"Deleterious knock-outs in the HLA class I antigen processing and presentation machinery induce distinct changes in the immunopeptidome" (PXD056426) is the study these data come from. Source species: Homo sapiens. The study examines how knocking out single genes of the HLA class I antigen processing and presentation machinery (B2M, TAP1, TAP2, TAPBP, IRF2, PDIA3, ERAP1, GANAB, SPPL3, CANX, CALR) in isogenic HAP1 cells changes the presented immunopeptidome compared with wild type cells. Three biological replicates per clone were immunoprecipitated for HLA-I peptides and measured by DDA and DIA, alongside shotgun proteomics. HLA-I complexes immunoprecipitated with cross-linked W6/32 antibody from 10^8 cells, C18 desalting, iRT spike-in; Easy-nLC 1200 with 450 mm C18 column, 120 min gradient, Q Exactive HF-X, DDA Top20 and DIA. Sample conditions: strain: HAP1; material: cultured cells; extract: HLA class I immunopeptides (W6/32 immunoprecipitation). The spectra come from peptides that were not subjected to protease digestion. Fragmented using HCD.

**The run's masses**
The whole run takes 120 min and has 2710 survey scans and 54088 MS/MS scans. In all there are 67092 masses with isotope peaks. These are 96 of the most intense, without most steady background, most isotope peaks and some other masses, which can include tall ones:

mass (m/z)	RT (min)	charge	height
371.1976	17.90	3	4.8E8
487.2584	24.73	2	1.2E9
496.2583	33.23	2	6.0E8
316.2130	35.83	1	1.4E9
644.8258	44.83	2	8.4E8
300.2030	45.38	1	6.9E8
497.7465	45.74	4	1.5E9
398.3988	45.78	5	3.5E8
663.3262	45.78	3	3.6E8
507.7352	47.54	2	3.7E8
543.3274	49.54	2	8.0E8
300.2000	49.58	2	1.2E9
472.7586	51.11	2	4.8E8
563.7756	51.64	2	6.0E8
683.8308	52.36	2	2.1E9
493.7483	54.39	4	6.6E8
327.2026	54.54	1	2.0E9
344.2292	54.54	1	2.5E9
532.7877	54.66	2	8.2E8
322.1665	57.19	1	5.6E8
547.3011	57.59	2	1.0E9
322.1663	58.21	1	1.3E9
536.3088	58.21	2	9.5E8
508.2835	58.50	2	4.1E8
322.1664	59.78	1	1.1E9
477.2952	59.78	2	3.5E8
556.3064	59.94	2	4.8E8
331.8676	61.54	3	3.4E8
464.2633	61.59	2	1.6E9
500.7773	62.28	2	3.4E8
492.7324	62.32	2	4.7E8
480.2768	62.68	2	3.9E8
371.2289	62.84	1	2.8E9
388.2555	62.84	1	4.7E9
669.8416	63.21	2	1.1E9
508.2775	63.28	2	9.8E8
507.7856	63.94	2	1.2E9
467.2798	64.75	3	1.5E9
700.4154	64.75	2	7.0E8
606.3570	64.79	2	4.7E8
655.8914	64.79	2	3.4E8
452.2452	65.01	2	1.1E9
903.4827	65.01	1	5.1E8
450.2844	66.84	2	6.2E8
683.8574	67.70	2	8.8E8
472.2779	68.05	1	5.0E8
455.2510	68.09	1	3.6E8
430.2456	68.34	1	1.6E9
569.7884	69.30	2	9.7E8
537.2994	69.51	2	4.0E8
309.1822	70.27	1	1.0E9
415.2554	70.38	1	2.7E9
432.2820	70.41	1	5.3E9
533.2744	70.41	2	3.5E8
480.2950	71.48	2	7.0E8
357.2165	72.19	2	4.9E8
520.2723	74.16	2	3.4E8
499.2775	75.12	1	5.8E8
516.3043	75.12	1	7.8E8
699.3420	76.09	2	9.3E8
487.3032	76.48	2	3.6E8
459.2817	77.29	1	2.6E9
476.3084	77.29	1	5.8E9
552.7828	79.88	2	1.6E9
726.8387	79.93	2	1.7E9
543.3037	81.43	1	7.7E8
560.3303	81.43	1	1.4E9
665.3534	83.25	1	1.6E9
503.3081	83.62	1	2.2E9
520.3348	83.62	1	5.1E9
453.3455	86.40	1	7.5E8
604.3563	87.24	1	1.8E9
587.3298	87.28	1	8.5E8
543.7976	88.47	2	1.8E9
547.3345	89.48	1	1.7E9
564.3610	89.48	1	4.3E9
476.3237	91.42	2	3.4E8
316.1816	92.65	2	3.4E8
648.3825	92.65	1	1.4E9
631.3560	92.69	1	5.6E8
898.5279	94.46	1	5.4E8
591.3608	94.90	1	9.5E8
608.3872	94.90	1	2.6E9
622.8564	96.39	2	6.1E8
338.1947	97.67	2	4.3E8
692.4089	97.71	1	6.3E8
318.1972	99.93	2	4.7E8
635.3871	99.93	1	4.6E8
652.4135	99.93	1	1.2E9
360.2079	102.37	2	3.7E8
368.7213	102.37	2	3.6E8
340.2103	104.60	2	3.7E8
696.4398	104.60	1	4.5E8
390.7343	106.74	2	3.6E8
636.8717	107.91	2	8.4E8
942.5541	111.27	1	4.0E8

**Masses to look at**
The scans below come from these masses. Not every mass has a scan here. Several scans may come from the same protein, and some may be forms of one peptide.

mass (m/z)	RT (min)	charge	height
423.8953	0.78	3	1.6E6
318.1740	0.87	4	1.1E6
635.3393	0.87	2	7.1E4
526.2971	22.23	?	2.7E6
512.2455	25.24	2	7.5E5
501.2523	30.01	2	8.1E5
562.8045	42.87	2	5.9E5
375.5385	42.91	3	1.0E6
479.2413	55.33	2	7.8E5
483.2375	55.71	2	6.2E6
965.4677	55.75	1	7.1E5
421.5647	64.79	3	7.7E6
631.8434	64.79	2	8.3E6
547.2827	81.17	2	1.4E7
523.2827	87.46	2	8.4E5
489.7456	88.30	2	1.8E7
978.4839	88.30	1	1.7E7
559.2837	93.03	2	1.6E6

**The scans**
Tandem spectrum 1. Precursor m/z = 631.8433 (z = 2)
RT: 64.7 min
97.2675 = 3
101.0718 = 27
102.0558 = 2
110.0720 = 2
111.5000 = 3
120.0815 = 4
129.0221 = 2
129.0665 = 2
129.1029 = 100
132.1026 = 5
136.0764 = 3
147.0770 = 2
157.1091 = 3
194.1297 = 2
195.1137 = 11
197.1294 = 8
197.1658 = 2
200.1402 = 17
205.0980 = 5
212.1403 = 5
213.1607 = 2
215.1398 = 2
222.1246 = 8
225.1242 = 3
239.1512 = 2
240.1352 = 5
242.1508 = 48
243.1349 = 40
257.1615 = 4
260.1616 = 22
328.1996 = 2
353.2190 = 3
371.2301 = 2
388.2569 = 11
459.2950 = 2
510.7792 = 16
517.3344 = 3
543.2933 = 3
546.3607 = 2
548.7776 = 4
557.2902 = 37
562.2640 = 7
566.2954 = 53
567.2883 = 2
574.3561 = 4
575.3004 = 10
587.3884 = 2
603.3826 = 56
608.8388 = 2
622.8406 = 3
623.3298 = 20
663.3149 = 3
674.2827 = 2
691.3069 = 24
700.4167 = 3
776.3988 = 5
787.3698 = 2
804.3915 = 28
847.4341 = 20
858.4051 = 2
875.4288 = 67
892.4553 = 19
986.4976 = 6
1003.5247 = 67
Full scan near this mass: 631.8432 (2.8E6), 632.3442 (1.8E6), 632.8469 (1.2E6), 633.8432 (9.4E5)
Fragment annotation: 132.1026 (y1 +L), 260.1616 (y2 +Q), 388.2569 (y3 +K), 459.2950 (y4 +A), 562.2640 (b4), 691.3069 (b5 +E), 804.3915 (b6 +L), 875.4288 (b7 +A), 1003.5247 (b8 +K), 566.2954 (b9++ +Q), 242.1508 (y2-H2O), 243.1349 (y2-NH3), 371.2301 (y3-NH3), 674.2827 (b5-NH3), 787.3698 (b6-NH3), 858.4051 (b7-NH3), 986.4976 (b8-NH3), 557.2902 (b9-H2O++), 663.3149 (a5), 776.3988 (a6), 847.4341 (a7), 622.8406 (prec-H2O++), 623.3298 (prec-NH3++), 200.1402 (internal-AK), 257.1615 (internal-KQ), 328.1996 (internal-AKQ), 101.0718 (imm Q), 102.0558 (imm E), 120.0815 (imm F)
Proposed peptide: REFEELAKQL
Assignment confidence: very high, 99%
Source protein: G-protein coupled receptor-associated sorting protein 2 (GPRASP2, Q96D09)

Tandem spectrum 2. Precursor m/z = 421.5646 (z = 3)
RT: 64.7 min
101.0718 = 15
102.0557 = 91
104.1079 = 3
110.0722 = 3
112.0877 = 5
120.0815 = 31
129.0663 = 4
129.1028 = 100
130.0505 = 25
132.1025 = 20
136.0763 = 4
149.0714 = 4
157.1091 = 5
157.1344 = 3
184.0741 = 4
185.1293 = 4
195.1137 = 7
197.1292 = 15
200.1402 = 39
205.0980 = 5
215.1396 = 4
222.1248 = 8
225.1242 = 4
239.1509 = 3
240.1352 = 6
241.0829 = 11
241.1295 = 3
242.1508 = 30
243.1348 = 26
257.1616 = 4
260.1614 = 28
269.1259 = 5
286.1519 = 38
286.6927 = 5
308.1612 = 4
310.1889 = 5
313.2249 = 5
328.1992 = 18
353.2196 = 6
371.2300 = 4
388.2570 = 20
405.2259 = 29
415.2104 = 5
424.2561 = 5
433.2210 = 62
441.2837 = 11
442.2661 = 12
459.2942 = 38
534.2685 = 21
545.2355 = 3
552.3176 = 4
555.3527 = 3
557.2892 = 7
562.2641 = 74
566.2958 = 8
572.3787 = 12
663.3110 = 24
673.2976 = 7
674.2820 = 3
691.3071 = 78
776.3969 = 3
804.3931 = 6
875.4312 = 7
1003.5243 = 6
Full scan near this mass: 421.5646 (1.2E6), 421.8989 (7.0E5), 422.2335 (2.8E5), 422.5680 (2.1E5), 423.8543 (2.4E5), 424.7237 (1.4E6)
Same neutral mass as scan 1, in a different charge state and at about the same time. Recurring here: that scan's b6, b7, b8, b9++, y1, y2, y3 and y4.
Fragment annotation: 132.1025 (y1 +L), 260.1614 (y2 +Q), 388.2570 (y3 +K), 459.2942 (y4 +A), 572.3787 (y5 +L), 286.6927 (y5++), 286.1519 (b2 +RE), 433.2210 (b3 +F), 562.2641 (b4 +E), 691.3071 (b5 +E), 804.3931 (b6 +L), 875.4312 (b7 +A), 1003.5243 (b8 +K), 566.2958 (b9++ +Q), 242.1508 (y2-H2O), 243.1348 (y2-NH3), 371.2300 (y3-NH3), 441.2837 (y4-H2O), 442.2661 (y4-NH3), 555.3527 (y5-NH3), 269.1259 (b2-NH3), 415.2104 (b3-H2O), 545.2355 (b4-NH3), 673.2976 (b5-H2O), 674.2820 (b5-NH3), 557.2892 (b9-H2O++), 405.2259 (a3), 534.2685 (a4), 663.3110 (a5), 776.3969 (a6), 157.1344 (internal-LA-CO), 185.1293 (internal-LA), 200.1402 (internal-AK), 257.1616 (internal-KQ), 313.2249 (internal-LAK), 328.1992 (internal-AKQ), 101.0718 (imm Q), 102.0557 (imm E), 112.0877 (imm R-NH3), 120.0815 (imm F)
Proposed peptide: REFEELAKQL
Assignment confidence: very high, 99%
Source protein: G-protein coupled receptor-associated sorting protein 2 (GPRASP2, Q96D09)

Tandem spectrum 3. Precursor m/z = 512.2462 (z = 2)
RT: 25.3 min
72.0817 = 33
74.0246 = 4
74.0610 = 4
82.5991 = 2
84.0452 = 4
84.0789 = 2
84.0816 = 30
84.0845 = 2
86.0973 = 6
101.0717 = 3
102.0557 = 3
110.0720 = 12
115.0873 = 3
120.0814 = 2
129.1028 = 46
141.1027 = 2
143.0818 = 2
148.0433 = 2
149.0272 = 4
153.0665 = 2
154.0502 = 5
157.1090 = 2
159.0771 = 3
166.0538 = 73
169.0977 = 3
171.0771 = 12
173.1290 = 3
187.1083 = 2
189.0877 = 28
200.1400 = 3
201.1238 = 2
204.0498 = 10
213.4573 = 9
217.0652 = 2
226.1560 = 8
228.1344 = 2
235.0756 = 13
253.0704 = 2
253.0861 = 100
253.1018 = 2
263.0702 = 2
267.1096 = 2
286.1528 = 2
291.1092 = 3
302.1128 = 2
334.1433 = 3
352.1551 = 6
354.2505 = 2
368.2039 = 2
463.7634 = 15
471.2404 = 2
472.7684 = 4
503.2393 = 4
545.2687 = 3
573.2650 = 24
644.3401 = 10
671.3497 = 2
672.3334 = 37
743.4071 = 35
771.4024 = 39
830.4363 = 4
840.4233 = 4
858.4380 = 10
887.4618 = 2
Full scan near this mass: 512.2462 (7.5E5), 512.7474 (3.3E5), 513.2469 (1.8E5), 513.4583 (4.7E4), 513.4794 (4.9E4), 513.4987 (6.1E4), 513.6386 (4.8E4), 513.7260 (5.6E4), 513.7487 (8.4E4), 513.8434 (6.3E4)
Fragment annotation: 166.0538 (y1 +M[Oxidation]), 253.0861 (y2 +S), 352.1551 (y3 +V), 286.1528 (b2 +RE), 573.2650 (b5 +TGE), 672.3334 (b6 +V), 771.4024 (b7 +V), 858.4380 (b8 +S), 148.0433 (y1-H2O), 189.0877 (y2-CH4SO), 235.0756 (y2-H2O), 334.1433 (y3-H2O), 840.4233 (b8-H2O), 545.2687 (a5), 644.3401 (a6), 743.4071 (a7), 830.4363 (a8), 503.2393 (prec-H2O++), 159.0771 (internal-TG), 169.0977 (internal-VS-H2O), 187.1083 (internal-VS), 72.0817 (imm V), 74.0610 (imm T), 84.0452 (imm E-H2O), 102.0557 (imm E)
Proposed peptide: RETGEVVSM[Oxidation]
Assignment confidence: very high, 99%
Source protein: A disintegrin and metalloproteinase with thrombospondin motifs 2 (ADAMTS2, O95450)

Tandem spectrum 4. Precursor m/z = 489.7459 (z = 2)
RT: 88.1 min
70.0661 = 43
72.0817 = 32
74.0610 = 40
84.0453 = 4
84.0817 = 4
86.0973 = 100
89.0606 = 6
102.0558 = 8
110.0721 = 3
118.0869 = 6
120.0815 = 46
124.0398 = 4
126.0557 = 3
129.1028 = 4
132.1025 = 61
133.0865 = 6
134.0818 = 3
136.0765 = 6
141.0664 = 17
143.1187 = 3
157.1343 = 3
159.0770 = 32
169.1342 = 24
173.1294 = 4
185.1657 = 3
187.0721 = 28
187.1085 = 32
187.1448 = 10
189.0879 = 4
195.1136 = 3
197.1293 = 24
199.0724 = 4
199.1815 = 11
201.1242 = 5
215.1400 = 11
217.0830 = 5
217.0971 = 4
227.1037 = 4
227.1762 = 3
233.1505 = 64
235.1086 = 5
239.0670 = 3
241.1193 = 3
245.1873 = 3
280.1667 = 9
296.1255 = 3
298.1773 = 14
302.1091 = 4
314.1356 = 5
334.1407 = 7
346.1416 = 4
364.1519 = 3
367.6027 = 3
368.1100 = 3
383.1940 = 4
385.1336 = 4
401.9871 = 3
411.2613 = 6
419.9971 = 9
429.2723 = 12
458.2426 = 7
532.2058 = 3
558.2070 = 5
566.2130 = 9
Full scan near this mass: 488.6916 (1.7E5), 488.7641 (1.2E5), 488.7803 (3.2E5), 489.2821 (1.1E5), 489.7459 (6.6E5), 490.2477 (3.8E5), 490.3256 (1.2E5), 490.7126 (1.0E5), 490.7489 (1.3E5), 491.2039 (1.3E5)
Fragment annotation: 132.1025 (y1 +L), 233.1505 (y2 +T), 429.2723 (y4 +PV), 187.0721 (b2 +GE), 334.1407 (b3 +F), 215.1400 (y2-H2O), 411.2613 (y4-H2O), 532.2058 (b5-H2O), 159.0770 (a2), 169.1342 (internal-PV-CO), 173.1294 (internal-VT-CO), 189.0879 (internal-SE-CO), 197.1293 (internal-PV), 199.0724 (internal-SE-H2O), 201.1242 (internal-VT), 217.0830 (internal-SE), 217.0971 (internal-FS-H2O), 227.1037 (internal-EP), 235.1086 (internal-FS), 280.1667 (internal-PVT-H2O), 296.1255 (internal-SEP-H2O), 298.1773 (internal-PVT), 314.1356 (internal-SEP), 346.1416 (internal-EFS-H2O), 364.1519 (internal-EFS), 70.0661 (imm P), 72.0817 (imm V), 74.0610 (imm T), 84.0453 (imm E-H2O), 86.0973 (imm L/I), 102.0558 (imm E), 120.0815 (imm F)
Proposed peptide: GEFSEPVTL
Assignment confidence: very high, 99%
Source protein: Fibronectin type III and SPRY domain-containing protein 1 (FSD1, Q9BTV5)

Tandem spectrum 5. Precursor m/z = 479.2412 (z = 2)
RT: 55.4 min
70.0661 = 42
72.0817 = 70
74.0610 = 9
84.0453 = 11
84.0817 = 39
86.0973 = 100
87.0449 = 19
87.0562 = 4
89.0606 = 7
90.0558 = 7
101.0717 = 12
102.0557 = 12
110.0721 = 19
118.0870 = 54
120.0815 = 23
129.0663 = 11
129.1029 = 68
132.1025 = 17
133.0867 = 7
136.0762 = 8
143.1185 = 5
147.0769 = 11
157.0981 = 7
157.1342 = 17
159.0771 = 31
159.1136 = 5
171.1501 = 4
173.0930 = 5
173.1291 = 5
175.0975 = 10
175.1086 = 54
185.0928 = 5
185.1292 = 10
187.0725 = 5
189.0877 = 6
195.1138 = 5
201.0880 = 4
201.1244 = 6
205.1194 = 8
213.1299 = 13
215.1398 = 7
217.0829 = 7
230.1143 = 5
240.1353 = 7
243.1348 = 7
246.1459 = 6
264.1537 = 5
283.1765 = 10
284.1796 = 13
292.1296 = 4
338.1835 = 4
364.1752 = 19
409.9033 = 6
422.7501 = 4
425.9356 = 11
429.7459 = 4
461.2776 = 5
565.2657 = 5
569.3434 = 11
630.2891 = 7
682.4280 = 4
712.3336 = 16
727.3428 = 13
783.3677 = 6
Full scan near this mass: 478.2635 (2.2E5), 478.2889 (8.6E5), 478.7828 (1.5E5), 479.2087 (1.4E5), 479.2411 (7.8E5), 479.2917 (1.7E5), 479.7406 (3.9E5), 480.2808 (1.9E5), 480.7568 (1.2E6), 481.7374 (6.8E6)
Fragment annotation: 118.0870 (y1 +V), 175.1086 (y2 +G), 246.1459 (y3 +A), 565.2657 (b5), 712.3336 (b6 +F), 783.3677 (b7 +A), 157.0981 (y2-H2O), 240.1353 (b2-H2O), 292.1296 (internal-SGF), 72.0817 (imm V), 84.0453 (imm E-H2O), 84.0817 (imm K-NH3), 102.0557 (imm E), 120.0815 (imm F), 136.0762 (imm Y)
Proposed peptide: KEYSGFAGV
Assignment confidence: very high, 99%
Source protein: Bcl-2-associated transcription factor 1 (BCLAF1, Q9NYF8)

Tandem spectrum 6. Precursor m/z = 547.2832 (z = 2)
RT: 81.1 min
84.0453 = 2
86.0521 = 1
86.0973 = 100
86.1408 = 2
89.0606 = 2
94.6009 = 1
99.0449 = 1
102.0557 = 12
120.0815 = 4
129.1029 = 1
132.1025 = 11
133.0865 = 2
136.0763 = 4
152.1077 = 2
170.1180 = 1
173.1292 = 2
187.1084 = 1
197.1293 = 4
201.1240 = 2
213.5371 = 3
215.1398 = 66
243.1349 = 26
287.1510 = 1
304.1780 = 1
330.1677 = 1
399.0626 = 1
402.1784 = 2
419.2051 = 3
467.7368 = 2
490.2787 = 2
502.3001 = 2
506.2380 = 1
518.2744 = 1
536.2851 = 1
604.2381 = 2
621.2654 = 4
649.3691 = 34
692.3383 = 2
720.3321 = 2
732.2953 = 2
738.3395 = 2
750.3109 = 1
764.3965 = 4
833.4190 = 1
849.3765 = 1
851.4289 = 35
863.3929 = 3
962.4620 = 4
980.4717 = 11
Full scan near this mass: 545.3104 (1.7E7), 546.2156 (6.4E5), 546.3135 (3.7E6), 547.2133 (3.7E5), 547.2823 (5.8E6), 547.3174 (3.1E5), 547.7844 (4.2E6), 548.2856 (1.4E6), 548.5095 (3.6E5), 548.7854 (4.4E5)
Fragment annotation: 132.1025 (y1 +L), 502.3001 (y4 +RDV), 649.3691 (y5 +F), 764.3965 (y6 +D), 851.4289 (y7 +S), 980.4717 (y8 +E), 243.1349 (b2 +LE), 330.1677 (b3 +S), 863.3929 (b7), 962.4620 (b8 +V), 833.4190 (y7-H2O), 215.1398 (a2), 304.1780 (internal-FR), 419.2051 (internal-DFR), 506.2380 (internal-SDFR), 518.2744 (internal-FRDV), 84.0453 (imm E-H2O), 86.0973 (imm L/I), 102.0557 (imm E), 120.0815 (imm F)
Proposed peptide: LESDFRDVL
Assignment confidence: very high, 99%
Source protein: Conserved oligomeric Golgi complex subunit 4 (COG4, Q9H9E3)

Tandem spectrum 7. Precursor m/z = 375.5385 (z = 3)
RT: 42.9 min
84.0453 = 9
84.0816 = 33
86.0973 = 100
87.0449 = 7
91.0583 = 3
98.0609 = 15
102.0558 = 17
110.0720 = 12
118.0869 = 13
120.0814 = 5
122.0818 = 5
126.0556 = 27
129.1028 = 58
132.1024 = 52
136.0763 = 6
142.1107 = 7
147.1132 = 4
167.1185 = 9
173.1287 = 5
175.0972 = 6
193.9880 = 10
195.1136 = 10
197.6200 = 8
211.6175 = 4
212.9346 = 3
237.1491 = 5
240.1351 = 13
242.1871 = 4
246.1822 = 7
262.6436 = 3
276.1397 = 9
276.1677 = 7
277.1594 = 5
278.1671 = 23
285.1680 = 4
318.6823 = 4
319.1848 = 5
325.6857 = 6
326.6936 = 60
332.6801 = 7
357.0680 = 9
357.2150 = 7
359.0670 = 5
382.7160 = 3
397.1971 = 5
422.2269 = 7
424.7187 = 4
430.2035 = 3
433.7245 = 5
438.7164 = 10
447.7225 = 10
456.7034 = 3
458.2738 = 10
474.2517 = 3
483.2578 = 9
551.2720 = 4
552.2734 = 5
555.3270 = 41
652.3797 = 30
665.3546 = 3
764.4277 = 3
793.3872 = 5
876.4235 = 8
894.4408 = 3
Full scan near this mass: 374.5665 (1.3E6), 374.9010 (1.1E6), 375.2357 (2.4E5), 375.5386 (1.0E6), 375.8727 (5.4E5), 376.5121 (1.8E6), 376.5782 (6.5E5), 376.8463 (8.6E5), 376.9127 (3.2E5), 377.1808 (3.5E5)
Fragment annotation: 132.1024 (y1 +L), 332.6801 (b5++), 793.3872 (b6 +E), 397.1971 (b6++), 894.4408 (b7 +T), 447.7225 (b7++), 240.1351 (b2-H2O), 876.4235 (b7-H2O), 438.7164 (b7-H2O++), 84.0453 (imm E-H2O), 84.0816 (imm K-NH3), 86.0973 (imm L/I), 102.0558 (imm E), 136.0763 (imm Y)
Proposed peptide: KERSYETVL
Assignment confidence: very high, 99%
Source protein: Receptor expression-enhancing protein 4 (REEP4, Q9H6H4)

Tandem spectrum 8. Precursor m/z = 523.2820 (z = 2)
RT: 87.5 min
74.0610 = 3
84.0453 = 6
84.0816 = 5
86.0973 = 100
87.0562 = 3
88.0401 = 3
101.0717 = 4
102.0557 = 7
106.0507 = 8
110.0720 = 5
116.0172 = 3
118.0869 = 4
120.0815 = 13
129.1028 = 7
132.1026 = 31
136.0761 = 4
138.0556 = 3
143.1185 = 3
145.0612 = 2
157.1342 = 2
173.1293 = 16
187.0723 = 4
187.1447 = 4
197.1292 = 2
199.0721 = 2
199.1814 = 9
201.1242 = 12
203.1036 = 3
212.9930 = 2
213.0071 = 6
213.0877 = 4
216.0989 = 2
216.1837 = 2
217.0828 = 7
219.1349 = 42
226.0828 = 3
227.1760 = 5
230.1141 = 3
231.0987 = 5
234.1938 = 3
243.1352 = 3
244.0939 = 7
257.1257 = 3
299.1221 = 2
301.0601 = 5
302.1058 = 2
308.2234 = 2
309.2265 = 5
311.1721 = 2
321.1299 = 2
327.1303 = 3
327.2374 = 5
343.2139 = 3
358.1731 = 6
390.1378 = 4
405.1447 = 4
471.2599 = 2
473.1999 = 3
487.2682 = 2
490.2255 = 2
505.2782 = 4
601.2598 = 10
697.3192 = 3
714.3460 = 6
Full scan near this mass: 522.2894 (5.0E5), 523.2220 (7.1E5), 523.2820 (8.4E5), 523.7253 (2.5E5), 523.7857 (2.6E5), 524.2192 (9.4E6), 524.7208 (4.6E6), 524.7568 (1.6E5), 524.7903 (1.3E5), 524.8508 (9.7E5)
Fragment annotation: 132.1026 (y1 +L), 219.1349 (y2 +S), 244.0939 (b2 +NE), 473.1999 (b4 +TQ), 601.2598 (b5 +Q), 714.3460 (b6 +I), 201.1242 (y2-H2O), 226.0828 (b2-H2O), 327.1303 (b3-H2O), 697.3192 (b6-NH3), 87.0562 (a1), 216.0989 (a2), 199.1814 (internal-II-CO), 203.1036 (internal-ET-CO), 213.0877 (internal-ET-H2O), 227.1760 (internal-II), 230.1141 (internal-TQ), 231.0987 (internal-ET), 257.1257 (internal-QQ), 358.1731 (internal-TQQ), 471.2599 (internal-TQQI), 74.0610 (imm T), 84.0453 (imm E-H2O), 86.0973 (imm L/I), 101.0717 (imm Q), 102.0557 (imm E)
Proposed peptide: NETQQIISL
Assignment confidence: very high, 99%
Source protein: RUN and FYVE domain-containing protein 2 (RUFY2, Q8WXA3)

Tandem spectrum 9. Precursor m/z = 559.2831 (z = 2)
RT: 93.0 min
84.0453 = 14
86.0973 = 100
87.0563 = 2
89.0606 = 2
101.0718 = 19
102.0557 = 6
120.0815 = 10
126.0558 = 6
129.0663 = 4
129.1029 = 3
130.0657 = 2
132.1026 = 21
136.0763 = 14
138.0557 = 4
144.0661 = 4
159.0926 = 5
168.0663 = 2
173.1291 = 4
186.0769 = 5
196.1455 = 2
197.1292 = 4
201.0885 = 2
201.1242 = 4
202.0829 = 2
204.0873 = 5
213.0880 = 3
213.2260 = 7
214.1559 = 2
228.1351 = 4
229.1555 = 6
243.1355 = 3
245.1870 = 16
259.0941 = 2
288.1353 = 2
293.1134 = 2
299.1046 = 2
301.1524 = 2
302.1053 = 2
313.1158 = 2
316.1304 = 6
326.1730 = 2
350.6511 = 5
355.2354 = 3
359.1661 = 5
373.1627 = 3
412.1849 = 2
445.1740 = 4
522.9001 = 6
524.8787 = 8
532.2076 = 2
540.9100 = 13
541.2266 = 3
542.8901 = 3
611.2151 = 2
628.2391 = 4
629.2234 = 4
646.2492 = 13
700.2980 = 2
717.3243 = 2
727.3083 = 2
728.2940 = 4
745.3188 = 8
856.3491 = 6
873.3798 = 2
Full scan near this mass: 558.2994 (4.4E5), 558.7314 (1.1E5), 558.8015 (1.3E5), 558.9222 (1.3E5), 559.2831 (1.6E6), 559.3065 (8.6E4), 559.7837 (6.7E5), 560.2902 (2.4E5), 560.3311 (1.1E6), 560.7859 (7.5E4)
Fragment annotation: 132.1026 (y1 +L), 245.1870 (y2 +I), 316.1304 (b2 +WE), 445.1740 (b3 +E), 532.2076 (b4 +S), 646.2492 (b5 +N), 745.3188 (b6 +V), 873.3798 (b7 +Q), 355.2354 (y3-H2O), 628.2391 (b5-H2O), 629.2234 (b5-NH3), 727.3083 (b6-H2O), 728.2940 (b6-NH3), 856.3491 (b7-NH3), 288.1353 (a2), 717.3243 (a6), 202.0829 (internal-SN), 228.1351 (internal-VQ), 259.0941 (internal-EE), 301.1524 (internal-SNV), 84.0453 (imm E-H2O), 86.0973 (imm L/I), 87.0563 (imm N), 101.0718 (imm Q), 102.0557 (imm E), 159.0926 (imm W)
Proposed peptide: WEESNVQIL
Assignment confidence: very high, 99%
Source protein: Zinc finger C3H1 domain-containing protein (ZFC3H1, O60293)

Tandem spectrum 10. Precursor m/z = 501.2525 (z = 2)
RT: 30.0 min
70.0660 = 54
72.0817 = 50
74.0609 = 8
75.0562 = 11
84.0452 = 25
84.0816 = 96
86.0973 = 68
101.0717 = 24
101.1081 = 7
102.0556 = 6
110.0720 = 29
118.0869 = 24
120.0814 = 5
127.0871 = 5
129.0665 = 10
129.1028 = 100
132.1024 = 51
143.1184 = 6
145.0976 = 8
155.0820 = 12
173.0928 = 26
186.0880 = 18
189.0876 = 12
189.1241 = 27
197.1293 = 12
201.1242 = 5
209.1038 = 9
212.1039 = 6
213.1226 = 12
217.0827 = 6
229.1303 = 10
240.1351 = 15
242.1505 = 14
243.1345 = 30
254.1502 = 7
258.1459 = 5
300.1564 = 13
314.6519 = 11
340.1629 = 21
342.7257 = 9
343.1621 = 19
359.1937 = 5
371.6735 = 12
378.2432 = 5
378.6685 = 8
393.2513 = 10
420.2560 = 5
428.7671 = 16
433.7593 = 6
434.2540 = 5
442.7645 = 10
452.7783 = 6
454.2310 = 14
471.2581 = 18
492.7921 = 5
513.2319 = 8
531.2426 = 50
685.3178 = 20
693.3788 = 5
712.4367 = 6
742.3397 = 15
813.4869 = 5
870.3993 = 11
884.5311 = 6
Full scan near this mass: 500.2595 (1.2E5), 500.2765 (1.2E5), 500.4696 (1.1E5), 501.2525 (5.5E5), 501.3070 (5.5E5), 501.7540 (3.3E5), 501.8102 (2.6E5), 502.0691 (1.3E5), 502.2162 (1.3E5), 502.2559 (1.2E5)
Fragment annotation: 132.1024 (y1 +L), 471.2581 (y5), 258.1459 (b2 +KE), 359.1937 (b3 +T), 531.2426 (b5 +GD), 314.6519 (b6++ +P), 685.3178 (b7 +G), 343.1621 (b7++), 742.3397 (b8 +G), 371.6735 (b8++), 870.3993 (b9 +Q), 242.1505 (y2-H2O), 243.1345 (y2-NH3), 300.1564 (y3-NH3), 454.2310 (y5-NH3), 240.1351 (b2-H2O), 513.2319 (b5-H2O), 101.1081 (a1), 212.1039 (internal-PGG), 340.1629 (internal-PGGQ), 70.0660 (imm P), 74.0609 (imm T), 84.0452 (imm E-H2O), 84.0816 (imm K-NH3), 86.0973 (imm L/I), 101.0717 (imm Q), 102.0556 (imm E)
Proposed peptide: KETGDPGGQL
Assignment confidence: very high, 99%
Source protein: Helicase MOV-10 (MOV10, Q9HCE1)

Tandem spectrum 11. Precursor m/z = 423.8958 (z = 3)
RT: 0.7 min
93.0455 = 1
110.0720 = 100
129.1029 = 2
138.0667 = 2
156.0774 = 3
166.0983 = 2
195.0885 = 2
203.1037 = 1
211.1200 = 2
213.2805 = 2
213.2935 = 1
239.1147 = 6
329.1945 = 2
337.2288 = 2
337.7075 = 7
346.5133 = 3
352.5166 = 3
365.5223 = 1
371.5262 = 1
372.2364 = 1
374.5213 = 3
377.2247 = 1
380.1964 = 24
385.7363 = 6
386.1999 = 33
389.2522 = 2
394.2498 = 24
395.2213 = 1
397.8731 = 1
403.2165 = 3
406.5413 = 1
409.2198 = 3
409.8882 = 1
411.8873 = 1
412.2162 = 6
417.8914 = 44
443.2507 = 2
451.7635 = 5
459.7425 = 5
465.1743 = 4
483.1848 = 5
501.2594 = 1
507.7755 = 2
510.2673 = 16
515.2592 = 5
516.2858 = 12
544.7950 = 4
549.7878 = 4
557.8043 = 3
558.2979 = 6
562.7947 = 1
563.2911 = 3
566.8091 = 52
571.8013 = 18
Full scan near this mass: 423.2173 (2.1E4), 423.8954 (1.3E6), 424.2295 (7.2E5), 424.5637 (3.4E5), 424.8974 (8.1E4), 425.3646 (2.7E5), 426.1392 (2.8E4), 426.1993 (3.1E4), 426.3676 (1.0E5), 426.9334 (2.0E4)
Fragment annotation: 389.2522 (y3 +RTL), 337.2288 (y5++ +KR), 394.2498 (y6++ +N), 451.7635 (y7++ +D), 516.2858 (y8++ +E), 566.8091 (y9++ +T), 239.1147 (b2 +HT), 483.1848 (b4 +ED), 385.7363 (y6-NH3++), 443.2507 (y7-NH3++), 507.7755 (y8-NH3++), 557.8043 (y9-H2O++), 558.2979 (y9-NH3++), 465.1743 (b4-H2O), 510.2673 (b8-H2O++), 211.1200 (a2), 417.8914 (prec-H2O+++), 110.0720 (imm H)
Proposed peptide: HTEDNKRRTL
Assignment confidence: very high, 99%
Source protein: Nuclear transcription factor Y subunit gamma (NFYC, Q13952)

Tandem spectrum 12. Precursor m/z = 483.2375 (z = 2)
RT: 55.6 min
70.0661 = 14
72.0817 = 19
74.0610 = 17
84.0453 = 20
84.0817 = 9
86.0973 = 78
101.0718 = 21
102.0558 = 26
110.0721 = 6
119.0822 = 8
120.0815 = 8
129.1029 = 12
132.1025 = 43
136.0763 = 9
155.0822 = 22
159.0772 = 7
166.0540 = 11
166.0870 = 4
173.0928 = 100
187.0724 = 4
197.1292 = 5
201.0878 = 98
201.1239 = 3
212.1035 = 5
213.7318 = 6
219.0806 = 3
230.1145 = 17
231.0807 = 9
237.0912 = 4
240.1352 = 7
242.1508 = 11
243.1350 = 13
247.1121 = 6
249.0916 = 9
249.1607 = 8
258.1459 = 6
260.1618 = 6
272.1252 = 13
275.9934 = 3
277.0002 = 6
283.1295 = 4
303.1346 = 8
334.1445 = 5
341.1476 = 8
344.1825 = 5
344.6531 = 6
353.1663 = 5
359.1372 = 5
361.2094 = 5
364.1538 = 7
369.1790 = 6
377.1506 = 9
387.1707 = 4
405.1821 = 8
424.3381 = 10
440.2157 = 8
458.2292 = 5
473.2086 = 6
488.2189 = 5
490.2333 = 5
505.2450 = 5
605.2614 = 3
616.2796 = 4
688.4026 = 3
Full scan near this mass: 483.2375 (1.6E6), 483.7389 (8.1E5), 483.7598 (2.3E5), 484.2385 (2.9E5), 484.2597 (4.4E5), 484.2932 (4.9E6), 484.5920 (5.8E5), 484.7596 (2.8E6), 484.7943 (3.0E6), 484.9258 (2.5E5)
Fragment annotation: 132.1025 (y1 +L), 260.1618 (y2 +Q), 361.2094 (y3 +T), 201.0878 (b2 +AE), 272.1252 (b3 +A), 458.2292 (b5 +SV), 605.2614 (b6 +M[Oxidation]), 242.1508 (y2-H2O), 243.1350 (y2-NH3), 344.1825 (y3-NH3), 490.2333 (y4-H2O), 341.1476 (b4-H2O), 440.2157 (b5-H2O), 173.0928 (a2), 159.0772 (internal-AS), 212.1035 (internal-TQ-H2O), 230.1145 (internal-TQ), 231.0807 (internal-M[Oxidation]T-H2O), 240.1352 (internal-ASV-H2O), 247.1121 (internal-VM[Oxidation]), 249.0916 (internal-M[Oxidation]T), 258.1459 (internal-ASV), 334.1445 (internal-SVM[Oxidation]), 359.1372 (internal-M[Oxidation]TQ-H2O), 377.1506 (internal-M[Oxidation]TQ), 405.1821 (internal-ASVM[Oxidation]), 72.0817 (imm V), 74.0610 (imm T), 84.0453 (imm E-H2O), 86.0973 (imm L/I), 101.0718 (imm Q), 102.0558 (imm E)
Proposed peptide: AEASVM[Oxidation]TQL
Assignment confidence: very high, 99%
Source protein: Tyrosine-protein kinase CSK (CSK, P41240)

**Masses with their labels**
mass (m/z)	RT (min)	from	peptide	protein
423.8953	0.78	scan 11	HTEDNKRRTL	NFYC
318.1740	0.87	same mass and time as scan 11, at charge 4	HTEDNKRRTL	NFYC
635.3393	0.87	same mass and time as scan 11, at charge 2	HTEDNKRRTL	NFYC
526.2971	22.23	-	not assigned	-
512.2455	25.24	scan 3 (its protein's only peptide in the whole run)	RETGEVVSM[Oxidation]	ADAMTS2 (rests on one peptide)
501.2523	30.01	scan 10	KETGDPGGQL	MOV10
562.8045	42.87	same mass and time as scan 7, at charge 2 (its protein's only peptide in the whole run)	KERSYETVL	REEP4 (rests on one peptide)
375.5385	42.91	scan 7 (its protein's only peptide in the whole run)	KERSYETVL	REEP4 (rests on one peptide)
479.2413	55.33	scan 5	KEYSGFAGV	BCLAF1
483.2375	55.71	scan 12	AEASVM[Oxidation]TQL	CSK
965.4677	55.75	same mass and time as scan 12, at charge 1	AEASVM[Oxidation]TQL	CSK
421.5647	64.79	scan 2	REFEELAKQL	GPRASP2
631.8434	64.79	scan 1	REFEELAKQL	GPRASP2
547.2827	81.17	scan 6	LESDFRDVL	COG4
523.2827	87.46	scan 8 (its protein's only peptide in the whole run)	NETQQIISL	RUFY2 (rests on one peptide)
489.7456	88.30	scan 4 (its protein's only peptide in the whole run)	GEFSEPVTL	FSD1 (rests on one peptide)
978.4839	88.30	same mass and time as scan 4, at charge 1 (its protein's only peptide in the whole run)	GEFSEPVTL	FSD1 (rests on one peptide)
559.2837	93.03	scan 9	WEESNVQIL	ZFC3H1